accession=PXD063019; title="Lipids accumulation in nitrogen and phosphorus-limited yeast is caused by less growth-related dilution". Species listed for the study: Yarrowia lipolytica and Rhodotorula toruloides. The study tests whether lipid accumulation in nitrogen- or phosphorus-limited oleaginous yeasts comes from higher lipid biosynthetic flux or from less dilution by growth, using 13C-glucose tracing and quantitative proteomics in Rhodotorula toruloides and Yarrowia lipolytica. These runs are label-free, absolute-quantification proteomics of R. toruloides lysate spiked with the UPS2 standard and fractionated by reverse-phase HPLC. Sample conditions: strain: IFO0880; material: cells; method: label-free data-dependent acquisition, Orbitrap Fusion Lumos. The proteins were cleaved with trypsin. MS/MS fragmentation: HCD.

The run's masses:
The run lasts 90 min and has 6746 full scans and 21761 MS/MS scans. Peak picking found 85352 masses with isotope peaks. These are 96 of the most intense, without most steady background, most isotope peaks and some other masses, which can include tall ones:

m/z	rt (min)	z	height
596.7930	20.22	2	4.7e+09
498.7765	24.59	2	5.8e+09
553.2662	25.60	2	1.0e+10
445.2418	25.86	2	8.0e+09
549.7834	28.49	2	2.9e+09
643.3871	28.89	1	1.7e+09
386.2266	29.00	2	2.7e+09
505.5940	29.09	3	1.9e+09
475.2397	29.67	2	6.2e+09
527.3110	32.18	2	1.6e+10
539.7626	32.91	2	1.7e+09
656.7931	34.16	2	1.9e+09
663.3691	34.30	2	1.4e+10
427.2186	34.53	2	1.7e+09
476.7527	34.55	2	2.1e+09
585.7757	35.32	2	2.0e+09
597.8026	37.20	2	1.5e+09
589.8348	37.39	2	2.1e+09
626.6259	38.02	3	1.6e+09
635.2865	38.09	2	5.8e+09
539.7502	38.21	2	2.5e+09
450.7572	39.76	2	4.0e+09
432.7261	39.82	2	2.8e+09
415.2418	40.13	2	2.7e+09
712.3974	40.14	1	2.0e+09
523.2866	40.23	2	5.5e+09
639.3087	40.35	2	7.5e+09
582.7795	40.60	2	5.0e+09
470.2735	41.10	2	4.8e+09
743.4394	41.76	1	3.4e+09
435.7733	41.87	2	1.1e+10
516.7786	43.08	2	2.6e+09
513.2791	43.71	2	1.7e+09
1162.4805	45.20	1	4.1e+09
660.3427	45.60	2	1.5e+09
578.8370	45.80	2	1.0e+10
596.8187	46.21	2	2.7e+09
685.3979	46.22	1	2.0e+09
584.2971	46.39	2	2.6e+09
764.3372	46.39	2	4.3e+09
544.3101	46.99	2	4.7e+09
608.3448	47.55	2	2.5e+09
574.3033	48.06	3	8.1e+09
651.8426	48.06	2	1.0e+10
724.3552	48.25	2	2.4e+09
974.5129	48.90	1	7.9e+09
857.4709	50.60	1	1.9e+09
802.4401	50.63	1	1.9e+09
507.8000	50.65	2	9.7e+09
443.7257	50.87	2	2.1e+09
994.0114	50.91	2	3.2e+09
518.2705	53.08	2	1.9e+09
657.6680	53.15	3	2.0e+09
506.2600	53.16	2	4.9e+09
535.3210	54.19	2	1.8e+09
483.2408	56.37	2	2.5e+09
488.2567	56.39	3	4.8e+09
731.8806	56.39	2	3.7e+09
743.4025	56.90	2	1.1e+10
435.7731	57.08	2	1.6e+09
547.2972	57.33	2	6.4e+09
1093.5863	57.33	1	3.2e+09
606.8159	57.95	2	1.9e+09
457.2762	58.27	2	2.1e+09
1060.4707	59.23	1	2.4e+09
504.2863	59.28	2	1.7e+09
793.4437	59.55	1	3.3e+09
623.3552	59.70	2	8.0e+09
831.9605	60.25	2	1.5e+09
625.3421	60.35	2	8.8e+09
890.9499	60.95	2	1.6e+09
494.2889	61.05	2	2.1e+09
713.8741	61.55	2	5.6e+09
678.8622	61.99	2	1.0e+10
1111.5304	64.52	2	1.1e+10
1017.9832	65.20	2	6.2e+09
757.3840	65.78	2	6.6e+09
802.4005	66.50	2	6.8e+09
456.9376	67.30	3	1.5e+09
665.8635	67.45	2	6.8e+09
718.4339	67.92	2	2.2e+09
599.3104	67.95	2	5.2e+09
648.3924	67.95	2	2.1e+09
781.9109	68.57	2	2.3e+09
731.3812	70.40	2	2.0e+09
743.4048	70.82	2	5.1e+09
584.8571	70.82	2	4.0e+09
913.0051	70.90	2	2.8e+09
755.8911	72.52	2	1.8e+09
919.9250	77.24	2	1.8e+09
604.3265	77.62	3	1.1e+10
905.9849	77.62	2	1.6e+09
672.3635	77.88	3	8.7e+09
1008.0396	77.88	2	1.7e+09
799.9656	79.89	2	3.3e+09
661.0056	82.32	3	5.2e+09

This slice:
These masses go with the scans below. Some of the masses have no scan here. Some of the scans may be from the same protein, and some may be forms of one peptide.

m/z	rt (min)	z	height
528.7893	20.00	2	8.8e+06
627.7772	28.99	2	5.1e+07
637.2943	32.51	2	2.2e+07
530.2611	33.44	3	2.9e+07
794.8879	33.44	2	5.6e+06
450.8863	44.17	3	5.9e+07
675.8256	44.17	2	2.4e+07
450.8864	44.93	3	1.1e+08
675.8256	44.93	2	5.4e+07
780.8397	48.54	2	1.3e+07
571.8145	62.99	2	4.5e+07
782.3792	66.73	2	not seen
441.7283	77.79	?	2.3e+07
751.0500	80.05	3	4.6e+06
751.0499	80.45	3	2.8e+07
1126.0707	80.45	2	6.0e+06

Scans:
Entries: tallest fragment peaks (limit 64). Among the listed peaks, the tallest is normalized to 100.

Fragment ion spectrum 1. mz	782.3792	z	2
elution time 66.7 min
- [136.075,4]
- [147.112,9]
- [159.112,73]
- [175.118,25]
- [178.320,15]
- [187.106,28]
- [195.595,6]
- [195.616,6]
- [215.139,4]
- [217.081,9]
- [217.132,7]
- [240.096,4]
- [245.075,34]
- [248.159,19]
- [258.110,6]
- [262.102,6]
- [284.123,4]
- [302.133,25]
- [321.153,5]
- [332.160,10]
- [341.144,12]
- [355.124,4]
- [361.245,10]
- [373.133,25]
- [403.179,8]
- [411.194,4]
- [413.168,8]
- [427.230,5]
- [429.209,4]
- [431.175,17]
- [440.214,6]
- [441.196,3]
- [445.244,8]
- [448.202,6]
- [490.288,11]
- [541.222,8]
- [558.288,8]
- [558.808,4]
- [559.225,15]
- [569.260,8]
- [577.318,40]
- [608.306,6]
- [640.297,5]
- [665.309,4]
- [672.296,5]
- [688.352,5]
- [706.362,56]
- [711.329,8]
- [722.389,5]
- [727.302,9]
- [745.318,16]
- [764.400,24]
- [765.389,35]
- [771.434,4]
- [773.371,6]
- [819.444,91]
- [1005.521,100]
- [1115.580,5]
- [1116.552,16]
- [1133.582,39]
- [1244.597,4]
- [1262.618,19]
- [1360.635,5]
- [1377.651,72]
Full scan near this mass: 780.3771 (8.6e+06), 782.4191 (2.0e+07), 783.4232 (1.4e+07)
Candidate sequences: {"SVDEQWLESEITK": "near certain"}
Peak labels:
147.112	y1
159.112	a2
187.106	b2
215.139	int(IT)
217.081	int(ES)
240.096	int(EQ-H2O)
245.075	int(DE)
248.159	y2
258.110	int(EQ)
284.123	b3-H2O
302.133	b3
355.124	int(DEQ-H2O)
361.245	y3
373.133	int(DEQ)
403.179	a4
413.168	b4-H2O
429.209	int(WLE)
431.175	b4
490.288	y4
541.222	b5-H2O
558.288	y9-H2O(2+)
559.225	b5
577.318	y5
688.352	y6-H2O
706.362	y6
727.302	b6-H2O
745.318	b6
773.371	precursor-H2O(2+)
819.444	y7
1005.521	y8
1115.580	y9-H2O
1116.552	y9-NH3
1133.582	y9
1244.597	y10-H2O
1262.618	y10
1360.635	y11-NH3
1377.651	y11

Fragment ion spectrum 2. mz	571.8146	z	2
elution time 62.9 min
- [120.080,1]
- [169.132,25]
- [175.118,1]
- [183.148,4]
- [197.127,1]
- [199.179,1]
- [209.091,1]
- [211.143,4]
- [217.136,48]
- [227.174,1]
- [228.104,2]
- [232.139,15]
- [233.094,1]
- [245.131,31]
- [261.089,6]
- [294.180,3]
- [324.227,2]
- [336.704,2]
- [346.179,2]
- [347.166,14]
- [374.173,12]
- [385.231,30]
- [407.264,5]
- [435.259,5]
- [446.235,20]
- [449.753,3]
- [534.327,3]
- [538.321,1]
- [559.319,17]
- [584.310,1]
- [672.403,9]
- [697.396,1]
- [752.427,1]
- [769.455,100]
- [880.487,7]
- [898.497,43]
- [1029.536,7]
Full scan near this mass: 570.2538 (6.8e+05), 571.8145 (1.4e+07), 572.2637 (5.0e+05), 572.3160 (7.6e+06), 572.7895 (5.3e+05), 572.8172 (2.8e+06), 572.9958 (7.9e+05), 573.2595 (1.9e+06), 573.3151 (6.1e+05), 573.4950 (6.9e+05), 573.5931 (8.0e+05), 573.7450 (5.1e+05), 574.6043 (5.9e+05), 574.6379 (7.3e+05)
Candidate sequences: {"LMEPLLVDGR": "near certain"}
Peak labels:
175.118	y1
183.148	int(PL-CO)
199.179	int(LL-CO)
211.143	int(PL)
217.136	a2
227.174	int(LL)
232.139	y2
233.094	int(ME-CO)
245.131	b2
261.089	int(ME)
324.227	int(PLL)
336.704	y6(2+)
346.179	a3
347.166	y3
374.173	b3
385.231	y7(2+)
446.235	y4
449.753	y8(2+)
538.321	int(PLLVD)
559.319	y5
584.310	b5
672.403	y6
697.396	b6
752.427	y7-NH3
769.455	y7
880.487	y8-H2O
898.497	y8
1029.536	y9

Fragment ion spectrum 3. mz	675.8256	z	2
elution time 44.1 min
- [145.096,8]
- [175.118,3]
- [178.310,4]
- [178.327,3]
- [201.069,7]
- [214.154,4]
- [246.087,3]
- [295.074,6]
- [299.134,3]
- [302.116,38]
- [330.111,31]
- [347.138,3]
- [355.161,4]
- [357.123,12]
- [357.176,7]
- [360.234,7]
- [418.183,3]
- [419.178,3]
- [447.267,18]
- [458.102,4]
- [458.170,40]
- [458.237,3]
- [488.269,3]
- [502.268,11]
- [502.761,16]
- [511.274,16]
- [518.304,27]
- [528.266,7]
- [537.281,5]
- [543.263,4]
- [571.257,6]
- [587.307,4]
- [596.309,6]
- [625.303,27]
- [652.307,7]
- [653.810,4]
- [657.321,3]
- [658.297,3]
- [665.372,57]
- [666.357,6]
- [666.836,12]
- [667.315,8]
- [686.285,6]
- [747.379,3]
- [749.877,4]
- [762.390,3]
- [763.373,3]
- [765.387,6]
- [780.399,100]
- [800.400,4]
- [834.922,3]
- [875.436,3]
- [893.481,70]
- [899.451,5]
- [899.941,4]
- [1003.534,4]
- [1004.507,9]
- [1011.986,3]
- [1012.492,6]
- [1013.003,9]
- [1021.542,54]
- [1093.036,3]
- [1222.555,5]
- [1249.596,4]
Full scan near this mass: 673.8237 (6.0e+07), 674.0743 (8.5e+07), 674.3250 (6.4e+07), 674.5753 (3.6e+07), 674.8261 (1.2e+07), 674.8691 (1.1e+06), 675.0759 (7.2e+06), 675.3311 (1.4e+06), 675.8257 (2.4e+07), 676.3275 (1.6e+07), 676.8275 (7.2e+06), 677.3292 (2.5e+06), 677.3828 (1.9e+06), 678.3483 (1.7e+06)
Candidate sequences: {"TC(+125.05)QIDFASGRK": "near certain"}
Peak labels:
302.116	a2
330.111	b2
357.123	int(C(+125.05)Q)
357.176	int(QID)
360.234	y3
447.267	y4
458.170	b3
502.268	y9-H2O(2+)
502.761	y9-NH3(2+)
511.274	y9(2+)
518.304	y5
571.257	b4
625.303	y10(2+)
665.372	y6
667.315	precursor-NH3(2+)
686.285	b5
762.390	y7-H2O
763.373	y7-NH3
780.399	y7
893.481	y8
1003.534	y9-H2O
1004.507	y9-NH3
1021.542	y9
1249.596	y10

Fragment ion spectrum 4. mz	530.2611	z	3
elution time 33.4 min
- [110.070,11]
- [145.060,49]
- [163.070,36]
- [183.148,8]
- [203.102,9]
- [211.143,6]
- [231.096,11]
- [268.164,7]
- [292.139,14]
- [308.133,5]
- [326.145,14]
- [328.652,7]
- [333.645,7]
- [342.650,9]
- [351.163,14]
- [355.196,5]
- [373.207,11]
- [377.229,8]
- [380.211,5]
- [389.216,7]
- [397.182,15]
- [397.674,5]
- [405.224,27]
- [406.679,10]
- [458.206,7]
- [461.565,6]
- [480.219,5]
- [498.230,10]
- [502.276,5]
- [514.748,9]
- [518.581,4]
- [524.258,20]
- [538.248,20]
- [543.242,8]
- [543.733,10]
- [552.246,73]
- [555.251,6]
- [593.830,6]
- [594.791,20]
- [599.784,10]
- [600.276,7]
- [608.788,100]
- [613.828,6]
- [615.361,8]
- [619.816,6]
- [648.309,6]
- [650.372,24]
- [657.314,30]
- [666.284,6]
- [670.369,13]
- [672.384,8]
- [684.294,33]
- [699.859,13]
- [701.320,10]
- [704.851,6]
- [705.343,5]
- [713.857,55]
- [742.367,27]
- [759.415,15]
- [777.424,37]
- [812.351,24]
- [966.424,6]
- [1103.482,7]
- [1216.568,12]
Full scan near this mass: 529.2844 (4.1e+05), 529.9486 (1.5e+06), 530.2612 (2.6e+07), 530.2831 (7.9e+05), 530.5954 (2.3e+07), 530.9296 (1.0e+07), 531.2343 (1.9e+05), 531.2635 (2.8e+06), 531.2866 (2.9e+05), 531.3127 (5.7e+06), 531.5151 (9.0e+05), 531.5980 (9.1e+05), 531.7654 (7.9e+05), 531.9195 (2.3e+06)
Candidate sequences: {"TSHATGEQPGHIPLGS": "near certain"}
Peak labels:
110.070	Imm-H
145.060	y2-H2O
163.070	y2
183.148	int(IP-CO)
211.143	int(IP)
268.164	int(PLG)
292.139	int(PGH)
308.133	b3-H2O
326.145	b3
333.645	b7-H2O(2+)
342.650	b7(2+)
355.196	y4-H2O
373.207	y4
380.211	y8-H2O(2+)
389.216	y8(2+)
397.182	b4
397.674	b8-H2O(2+)
405.224	int(PGHI)
406.679	b8(2+)
480.219	b5-H2O
498.230	b5
502.276	int(PGHIP)
524.258	precursor-H2O(3+)
543.242	b11-H2O(2+)
543.733	b11-NH3(2+)
552.246	b11(2+)
555.251	b6
599.784	b12-H2O(2+)
600.276	b12-NH3(2+)
608.788	b12(2+)
615.361	int(PGHIPL)
648.309	b13-H2O(2+)
657.314	b13(2+)
666.284	b7-H2O
684.294	b7
704.851	b14-H2O(2+)
705.343	b14-NH3(2+)
713.857	b14(2+)
742.367	b15(2+)
759.415	y8-H2O
777.424	y8
812.351	b8
966.424	b10
1103.482	b11
1216.568	b12

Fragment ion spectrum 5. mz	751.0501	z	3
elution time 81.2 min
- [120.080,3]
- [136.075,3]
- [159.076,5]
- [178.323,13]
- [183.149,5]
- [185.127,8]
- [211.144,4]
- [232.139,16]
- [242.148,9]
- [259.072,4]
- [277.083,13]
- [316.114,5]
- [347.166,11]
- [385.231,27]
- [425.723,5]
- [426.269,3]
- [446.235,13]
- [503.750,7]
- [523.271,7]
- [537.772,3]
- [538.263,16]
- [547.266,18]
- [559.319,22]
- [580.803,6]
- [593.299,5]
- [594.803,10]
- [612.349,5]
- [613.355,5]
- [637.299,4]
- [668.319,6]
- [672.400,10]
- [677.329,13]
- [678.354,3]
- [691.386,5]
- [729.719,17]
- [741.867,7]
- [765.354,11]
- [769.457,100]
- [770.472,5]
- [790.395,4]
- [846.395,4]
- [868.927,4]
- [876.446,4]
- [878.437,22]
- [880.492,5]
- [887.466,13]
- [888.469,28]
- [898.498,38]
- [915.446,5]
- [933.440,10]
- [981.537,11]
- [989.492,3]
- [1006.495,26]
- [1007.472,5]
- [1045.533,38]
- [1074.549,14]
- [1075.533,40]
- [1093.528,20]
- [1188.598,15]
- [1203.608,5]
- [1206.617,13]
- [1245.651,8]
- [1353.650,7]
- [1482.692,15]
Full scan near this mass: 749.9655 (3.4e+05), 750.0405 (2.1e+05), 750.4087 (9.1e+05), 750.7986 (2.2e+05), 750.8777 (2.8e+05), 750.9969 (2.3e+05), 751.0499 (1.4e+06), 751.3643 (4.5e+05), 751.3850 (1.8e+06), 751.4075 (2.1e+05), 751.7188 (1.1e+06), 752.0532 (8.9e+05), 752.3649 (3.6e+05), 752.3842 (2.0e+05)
Against scan 2, this peptide measures about 1108.51 Da heavier. Shared peaks include that scan's y2, y3, y4, y5, y6, y7, y7(2+) and y8. Moved by the same mass: scan 2's b2 to 1353.650 (b12 here), b3 to 1482.692 (b13 here).
Candidate sequences: {"DAELAHQLQSLM(+15.99)EPLLVDGR": "near certain"}
Peak labels:
159.076	a2
183.149	int(PL-CO)
185.127	int(LA)
211.144	int(PL)
232.139	y2
242.148	int(QL)
277.083	int(M(+15.99)E)
316.114	b3
347.166	y3
385.231	y7(2+)
446.235	y4
503.750	b9(2+)
523.271	y9(2+)
538.263	b10-H2O(2+)
547.266	b10(2+)
559.319	y5
594.803	b11-H2O(2+)
637.299	b6
668.319	b12-H2O(2+)
672.400	y6
677.329	b12(2+)
678.354	y12-H2O(2+)
729.719	precursor-CH4SO(3+)
765.354	b7
769.457	y7
878.437	b8
880.492	y8-H2O
898.498	y8
981.537	y9-CH4SO
1006.495	b9
1045.533	y9
1093.528	b10
1188.598	b11-H2O
1206.617	b11
1245.651	y11
1353.650	b12
1482.692	b13

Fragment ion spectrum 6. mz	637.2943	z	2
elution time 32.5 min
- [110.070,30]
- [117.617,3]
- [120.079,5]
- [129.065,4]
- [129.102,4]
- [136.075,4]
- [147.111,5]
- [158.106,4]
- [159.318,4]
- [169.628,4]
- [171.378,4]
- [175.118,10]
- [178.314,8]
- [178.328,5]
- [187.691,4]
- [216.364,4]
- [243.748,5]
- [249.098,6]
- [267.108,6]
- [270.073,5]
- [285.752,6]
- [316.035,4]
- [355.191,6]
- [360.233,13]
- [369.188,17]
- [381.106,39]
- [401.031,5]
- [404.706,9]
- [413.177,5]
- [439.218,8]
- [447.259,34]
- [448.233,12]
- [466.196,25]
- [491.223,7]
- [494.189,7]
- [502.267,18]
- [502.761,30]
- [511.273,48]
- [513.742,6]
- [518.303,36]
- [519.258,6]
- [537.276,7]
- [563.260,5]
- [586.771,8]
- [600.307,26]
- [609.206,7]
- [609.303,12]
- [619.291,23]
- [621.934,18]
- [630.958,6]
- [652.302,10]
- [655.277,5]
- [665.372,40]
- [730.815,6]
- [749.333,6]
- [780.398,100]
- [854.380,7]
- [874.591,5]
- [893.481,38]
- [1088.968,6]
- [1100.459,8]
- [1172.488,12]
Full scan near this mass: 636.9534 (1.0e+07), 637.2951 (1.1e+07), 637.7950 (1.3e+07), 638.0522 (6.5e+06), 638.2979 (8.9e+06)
Relative to scan 3, this peptide measures about 77.06 Da lighter. The peaks in common include that scan's y3, y5, y6, y7, y8 and y9(2+). Shifted by that mass, divided by the ion's charge: scan 3's b3 to 381.106, b4 to 494.189, y10(2+) to 586.771.
Candidate sequences: {"TC(+47.98)QIDFASGRK": "very likely"}
Peak labels:
120.079	Imm-F
129.102	y1-H2O
147.111	y1
360.233	y3
381.106	b3
466.196	a4
494.189	b4
502.267	y9-H2O(2+)
502.761	y9-NH3(2+)
511.273	y9(2+)
518.303	y5
586.771	y10(2+)
665.372	y6
780.398	y7
893.481	y8

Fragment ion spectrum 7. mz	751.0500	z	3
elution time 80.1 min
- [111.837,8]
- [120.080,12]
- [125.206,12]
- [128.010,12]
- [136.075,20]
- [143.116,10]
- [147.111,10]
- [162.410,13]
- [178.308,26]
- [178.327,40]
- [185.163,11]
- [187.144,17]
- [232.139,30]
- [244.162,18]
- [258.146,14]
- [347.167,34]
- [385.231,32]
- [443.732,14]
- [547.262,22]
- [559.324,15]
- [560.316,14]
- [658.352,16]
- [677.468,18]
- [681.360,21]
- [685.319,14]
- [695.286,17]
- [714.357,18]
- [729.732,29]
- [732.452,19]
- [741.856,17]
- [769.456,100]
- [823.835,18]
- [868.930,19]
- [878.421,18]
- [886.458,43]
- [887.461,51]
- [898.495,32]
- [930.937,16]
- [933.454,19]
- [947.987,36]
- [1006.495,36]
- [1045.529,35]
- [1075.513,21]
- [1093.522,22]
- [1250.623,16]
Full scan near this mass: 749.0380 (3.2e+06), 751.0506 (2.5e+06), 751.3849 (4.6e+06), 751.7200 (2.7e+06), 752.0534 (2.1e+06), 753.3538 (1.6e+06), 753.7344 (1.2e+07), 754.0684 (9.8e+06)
Same precursor as scan 5. The peaks in common include that scan's b10(2+), y2, y3, y5, y7, y7(2+), y8 and y9.
Candidate sequences: {"DAELAHQLQSLM(+15.99)EPLLVDGR": "very likely"}
Peak labels:
232.139	y2
347.167	y3
385.231	y7(2+)
547.262	b10(2+)
559.324	y5
741.856	b13(2+)
769.456	y7
878.421	b8
898.495	y8
1006.495	b9
1045.529	y9
1075.513	b10-H2O
1093.522	b10

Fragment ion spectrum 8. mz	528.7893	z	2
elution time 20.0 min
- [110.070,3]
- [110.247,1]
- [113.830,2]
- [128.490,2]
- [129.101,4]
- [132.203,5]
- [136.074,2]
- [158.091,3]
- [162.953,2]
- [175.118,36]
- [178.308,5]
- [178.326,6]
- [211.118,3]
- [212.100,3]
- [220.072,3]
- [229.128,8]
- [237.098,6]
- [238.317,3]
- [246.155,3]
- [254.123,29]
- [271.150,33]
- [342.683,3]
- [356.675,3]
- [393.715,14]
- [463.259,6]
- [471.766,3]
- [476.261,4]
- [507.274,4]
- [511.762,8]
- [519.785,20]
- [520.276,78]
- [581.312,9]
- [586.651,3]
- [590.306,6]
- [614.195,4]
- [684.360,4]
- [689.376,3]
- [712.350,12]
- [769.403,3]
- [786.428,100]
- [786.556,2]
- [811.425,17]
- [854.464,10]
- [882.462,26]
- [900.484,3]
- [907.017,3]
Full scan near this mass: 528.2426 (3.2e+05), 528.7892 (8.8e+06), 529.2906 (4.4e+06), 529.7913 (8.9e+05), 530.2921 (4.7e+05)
Candidate sequences: {"NRPVNMVAR": "near certain"}
Peak labels:
158.091	y1-NH3
175.118	y1
229.128	y2-NH3
246.155	y2
254.123	b2-NH3
271.150	b2
356.675	b6(2+)
393.715	y7(2+)
463.259	y8-NH3(2+)
471.766	y8(2+)
476.261	y4
519.785	precursor-H2O(2+)
520.276	precursor-NH3(2+)
581.312	b5
590.306	y5
684.360	a6
689.376	y6
712.350	b6
769.403	y7-NH3
786.428	y7
811.425	b7
854.464	a8
882.462	b8

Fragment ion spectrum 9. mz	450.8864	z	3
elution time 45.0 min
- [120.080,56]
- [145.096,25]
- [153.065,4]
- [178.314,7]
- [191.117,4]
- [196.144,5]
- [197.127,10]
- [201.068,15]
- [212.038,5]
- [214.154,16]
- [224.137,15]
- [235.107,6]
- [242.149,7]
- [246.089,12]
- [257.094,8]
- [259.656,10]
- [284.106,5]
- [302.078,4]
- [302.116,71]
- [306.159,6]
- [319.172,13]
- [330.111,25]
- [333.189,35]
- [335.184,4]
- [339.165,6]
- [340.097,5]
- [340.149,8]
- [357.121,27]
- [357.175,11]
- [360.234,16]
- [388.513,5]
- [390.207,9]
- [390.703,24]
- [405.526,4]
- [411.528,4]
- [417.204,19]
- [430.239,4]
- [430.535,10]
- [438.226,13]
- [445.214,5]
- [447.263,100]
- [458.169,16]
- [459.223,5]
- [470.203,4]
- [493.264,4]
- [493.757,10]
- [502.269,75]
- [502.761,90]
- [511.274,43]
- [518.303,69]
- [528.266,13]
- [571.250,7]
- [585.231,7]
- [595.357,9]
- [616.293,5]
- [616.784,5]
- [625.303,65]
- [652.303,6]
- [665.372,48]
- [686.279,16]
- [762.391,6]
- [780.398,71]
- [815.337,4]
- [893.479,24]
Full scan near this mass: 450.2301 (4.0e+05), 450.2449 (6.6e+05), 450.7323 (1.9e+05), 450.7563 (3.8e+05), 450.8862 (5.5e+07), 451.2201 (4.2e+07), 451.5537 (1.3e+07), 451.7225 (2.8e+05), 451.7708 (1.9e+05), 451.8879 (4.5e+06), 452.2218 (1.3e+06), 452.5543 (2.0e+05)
Same neutral mass as scan 3, in a different charge state. The peaks in common include that scan's y3, y4, y5, y6, y7, y8, y9(2+) and y10(2+).
Candidate sequences: {"TC(+125.05)QIDFASGRK": "near certain"}
Peak labels:
120.080	Imm-F
214.154	int(QI-CO)
224.137	y4(2+)
242.149	int(QI)
259.656	y5(2+)
302.116	a2
330.111	b2
333.189	y6(2+)
357.121	int(C(+125.05)Q)
357.175	int(QID)
360.234	y3
390.703	y7(2+)
417.204	y10(3+)
430.239	y4-NH3
445.214	precursor-NH3(3+)
447.263	y4
458.169	b3
470.203	int(C(+125.05)QI)
502.269	y9-H2O(2+)
502.761	y9-NH3(2+)
511.274	y9(2+)
518.303	y5
571.250	b4
585.231	int(C(+125.05)QID)
616.293	y10-H2O(2+)
616.784	y10-NH3(2+)
625.303	y10(2+)
665.372	y6
686.279	b5
762.391	y7-H2O
780.398	y7
815.337	b6-H2O
893.479	y8

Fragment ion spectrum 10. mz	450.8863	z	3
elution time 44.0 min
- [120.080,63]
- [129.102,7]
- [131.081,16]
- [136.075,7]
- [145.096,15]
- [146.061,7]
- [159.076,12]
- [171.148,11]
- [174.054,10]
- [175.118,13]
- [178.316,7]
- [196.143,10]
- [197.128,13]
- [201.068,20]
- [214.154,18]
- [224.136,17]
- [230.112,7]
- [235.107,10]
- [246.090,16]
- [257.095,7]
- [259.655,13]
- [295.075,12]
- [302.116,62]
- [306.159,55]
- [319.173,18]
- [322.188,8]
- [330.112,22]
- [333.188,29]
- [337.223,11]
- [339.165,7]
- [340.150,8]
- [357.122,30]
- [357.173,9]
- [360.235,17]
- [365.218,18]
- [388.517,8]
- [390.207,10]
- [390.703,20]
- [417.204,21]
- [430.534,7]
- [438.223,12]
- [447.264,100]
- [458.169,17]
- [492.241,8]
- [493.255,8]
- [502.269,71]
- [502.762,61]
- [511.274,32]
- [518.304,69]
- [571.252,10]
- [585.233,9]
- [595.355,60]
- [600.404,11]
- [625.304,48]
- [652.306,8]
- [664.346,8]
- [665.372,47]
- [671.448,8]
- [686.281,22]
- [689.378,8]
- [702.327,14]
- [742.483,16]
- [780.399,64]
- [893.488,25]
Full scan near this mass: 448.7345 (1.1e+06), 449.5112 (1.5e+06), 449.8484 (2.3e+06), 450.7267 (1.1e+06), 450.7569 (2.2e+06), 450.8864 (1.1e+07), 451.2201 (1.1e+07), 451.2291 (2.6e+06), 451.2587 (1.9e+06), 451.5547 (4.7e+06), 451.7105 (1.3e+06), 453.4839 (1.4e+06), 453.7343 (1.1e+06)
Same precursor as scan 9. Recurring here: scan 9's y6, y6(2+), y7, y7(2+), y8, y9(2+), y10(2+) and y10(3+).
Candidate sequences: {"TC(+125.05)QIDFASGRK": "near certain"}
Peak labels:
120.080	Imm-F
129.102	y1-H2O
224.136	y4(2+)
259.655	y5(2+)
302.116	a2
330.112	b2
333.188	y6(2+)
357.122	int(C(+125.05)Q)
357.173	int(QID)
360.235	y3
390.703	y7(2+)
417.204	y10(3+)
447.264	y4
458.169	b3
502.269	y9-H2O(2+)
502.762	y9-NH3(2+)
511.274	y9(2+)
518.304	y5
571.252	b4
585.233	int(C(+125.05)QID)
625.304	y10(2+)
665.372	y6
686.281	b5
780.399	y7
893.488	y8
Probable co-eluting peptide: SAAALLVAGK, charge 2, m/z 450.78; its peaks: b2 159.076, b3 230.112, y6 600.404, y7 671.448, y8 742.483

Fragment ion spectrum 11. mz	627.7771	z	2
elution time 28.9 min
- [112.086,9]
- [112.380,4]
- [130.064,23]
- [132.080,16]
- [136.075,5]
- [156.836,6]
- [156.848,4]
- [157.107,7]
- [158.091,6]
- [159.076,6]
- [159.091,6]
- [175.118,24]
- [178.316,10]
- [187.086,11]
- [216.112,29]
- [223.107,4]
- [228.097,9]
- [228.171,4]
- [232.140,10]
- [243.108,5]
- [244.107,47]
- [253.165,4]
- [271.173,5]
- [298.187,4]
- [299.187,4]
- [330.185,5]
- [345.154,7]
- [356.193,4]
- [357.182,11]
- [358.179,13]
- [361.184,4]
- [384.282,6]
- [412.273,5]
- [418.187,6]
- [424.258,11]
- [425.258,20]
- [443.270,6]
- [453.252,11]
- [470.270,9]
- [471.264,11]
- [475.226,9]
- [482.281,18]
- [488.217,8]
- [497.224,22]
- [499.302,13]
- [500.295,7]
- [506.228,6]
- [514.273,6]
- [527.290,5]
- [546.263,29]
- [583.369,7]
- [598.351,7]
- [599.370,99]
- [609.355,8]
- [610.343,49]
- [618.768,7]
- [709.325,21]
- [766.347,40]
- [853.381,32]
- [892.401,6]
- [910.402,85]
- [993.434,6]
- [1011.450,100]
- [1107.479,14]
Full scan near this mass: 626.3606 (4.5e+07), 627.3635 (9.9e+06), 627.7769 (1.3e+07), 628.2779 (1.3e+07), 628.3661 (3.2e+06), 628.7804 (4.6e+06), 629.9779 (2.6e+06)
Candidate sequences: {"GWTGSGYANEGR": "near certain"}
Peak labels:
112.086	Imm-R-NH3
136.075	Imm-Y
157.107	y1-H2O
158.091	y1-NH3
159.076	int(TG)
159.091	Imm-W
175.118	y1
216.112	a2
232.140	y2
244.107	b2
345.154	b3
361.184	y3
418.187	y8-H2O(2+)
475.226	y4
497.224	y10-H2O(2+)
506.228	y10(2+)
546.263	y5
618.768	precursor-H2O(2+)
709.325	y6
766.347	y7
853.381	y8
892.401	y9-H2O
910.402	y9
993.434	y10-H2O
1011.450	y10

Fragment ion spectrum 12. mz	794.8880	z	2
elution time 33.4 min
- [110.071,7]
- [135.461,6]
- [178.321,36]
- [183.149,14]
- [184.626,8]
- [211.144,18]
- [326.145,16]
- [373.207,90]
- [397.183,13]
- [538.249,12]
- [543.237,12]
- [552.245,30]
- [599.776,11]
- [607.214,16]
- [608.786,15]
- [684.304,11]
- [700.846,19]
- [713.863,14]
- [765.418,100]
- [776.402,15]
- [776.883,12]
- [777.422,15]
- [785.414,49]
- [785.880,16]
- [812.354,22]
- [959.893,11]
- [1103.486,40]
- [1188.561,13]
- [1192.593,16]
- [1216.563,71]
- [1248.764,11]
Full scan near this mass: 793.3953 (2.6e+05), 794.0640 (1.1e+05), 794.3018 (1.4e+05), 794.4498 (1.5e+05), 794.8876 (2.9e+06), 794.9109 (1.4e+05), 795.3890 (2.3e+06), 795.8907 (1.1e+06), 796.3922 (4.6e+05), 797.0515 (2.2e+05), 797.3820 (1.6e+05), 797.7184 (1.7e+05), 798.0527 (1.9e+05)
Same neutral mass as scan 4, in a different charge state and at about the same time. The peaks in common include that scan's b8, b11, b11(2+), b12, b12(2+), b14(2+), y4 and y8.
Candidate sequences: {"TSHATGEQPGHIPLGS": "near certain"}
Peak labels:
110.071	Imm-H
183.149	int(IP-CO)
211.144	int(IP)
326.145	b3
373.207	y4
397.183	b4
543.237	b11-H2O(2+)
552.245	b11(2+)
599.776	b12-H2O(2+)
608.786	b12(2+)
700.846	y14(2+)
713.863	b14(2+)
777.422	y8
785.880	precursor-H2O(2+)
812.354	b8
1103.486	b11
1192.593	y12
1216.563	b12

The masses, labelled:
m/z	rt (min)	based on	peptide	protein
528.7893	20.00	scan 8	NRPVNMVAR	28 kDa ribonucleo protein (A0A0K3CE30)
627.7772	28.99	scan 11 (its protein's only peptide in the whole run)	GWTGSGYANEGR	RHTO0S03e06106g1_1 (A0A061AKY2) (rests on one peptide)
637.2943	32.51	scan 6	TC(+47.98)QIDFASGRK	28 kDa ribonucleo protein (A0A0K3CE30)
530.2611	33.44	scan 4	TSHATGEQPGHIPLGS	28 kDa ribonucleo protein (A0A0K3CE30)
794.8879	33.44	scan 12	TSHATGEQPGHIPLGS	28 kDa ribonucleo protein (A0A0K3CE30)
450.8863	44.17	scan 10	TC(+125.05)QIDFASGRK	28 kDa ribonucleo protein (A0A0K3CE30)
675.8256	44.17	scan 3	TC(+125.05)QIDFASGRK	28 kDa ribonucleo protein (A0A0K3CE30)
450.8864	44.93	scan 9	TC(+125.05)QIDFASGRK	28 kDa ribonucleo protein (A0A0K3CE30)
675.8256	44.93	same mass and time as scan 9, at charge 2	TC(+125.05)QIDFASGRK	28 kDa ribonucleo protein (A0A0K3CE30)
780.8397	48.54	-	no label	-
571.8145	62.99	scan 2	LMEPLLVDGR	28 kDa ribonucleo protein (A0A0K3CE30)
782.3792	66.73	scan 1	SVDEQWLESEITK	28 kDa ribonucleo protein (A0A0K3CE30)
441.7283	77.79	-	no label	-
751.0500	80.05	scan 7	DAELAHQLQSLM(+15.99)EPLLVDGR	28 kDa ribonucleo protein (A0A0K3CE30)
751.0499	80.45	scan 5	DAELAHQLQSLM(+15.99)EPLLVDGR	28 kDa ribonucleo protein (A0A0K3CE30)
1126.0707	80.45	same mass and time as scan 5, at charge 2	DAELAHQLQSLM(+15.99)EPLLVDGR	28 kDa ribonucleo protein (A0A0K3CE30)

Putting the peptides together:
- Scans 1, 2, 3, 4, 5, 6, 7, 8, 9, 10 and 12: 6 peptides of 28 kDa ribonucleo protein (FGENESH: predicted gene_5.186, A0A0K3CE30). These scans cover residues 36-51, 82-94, 125-144, 152-160 and 257-267 of its 316 residues.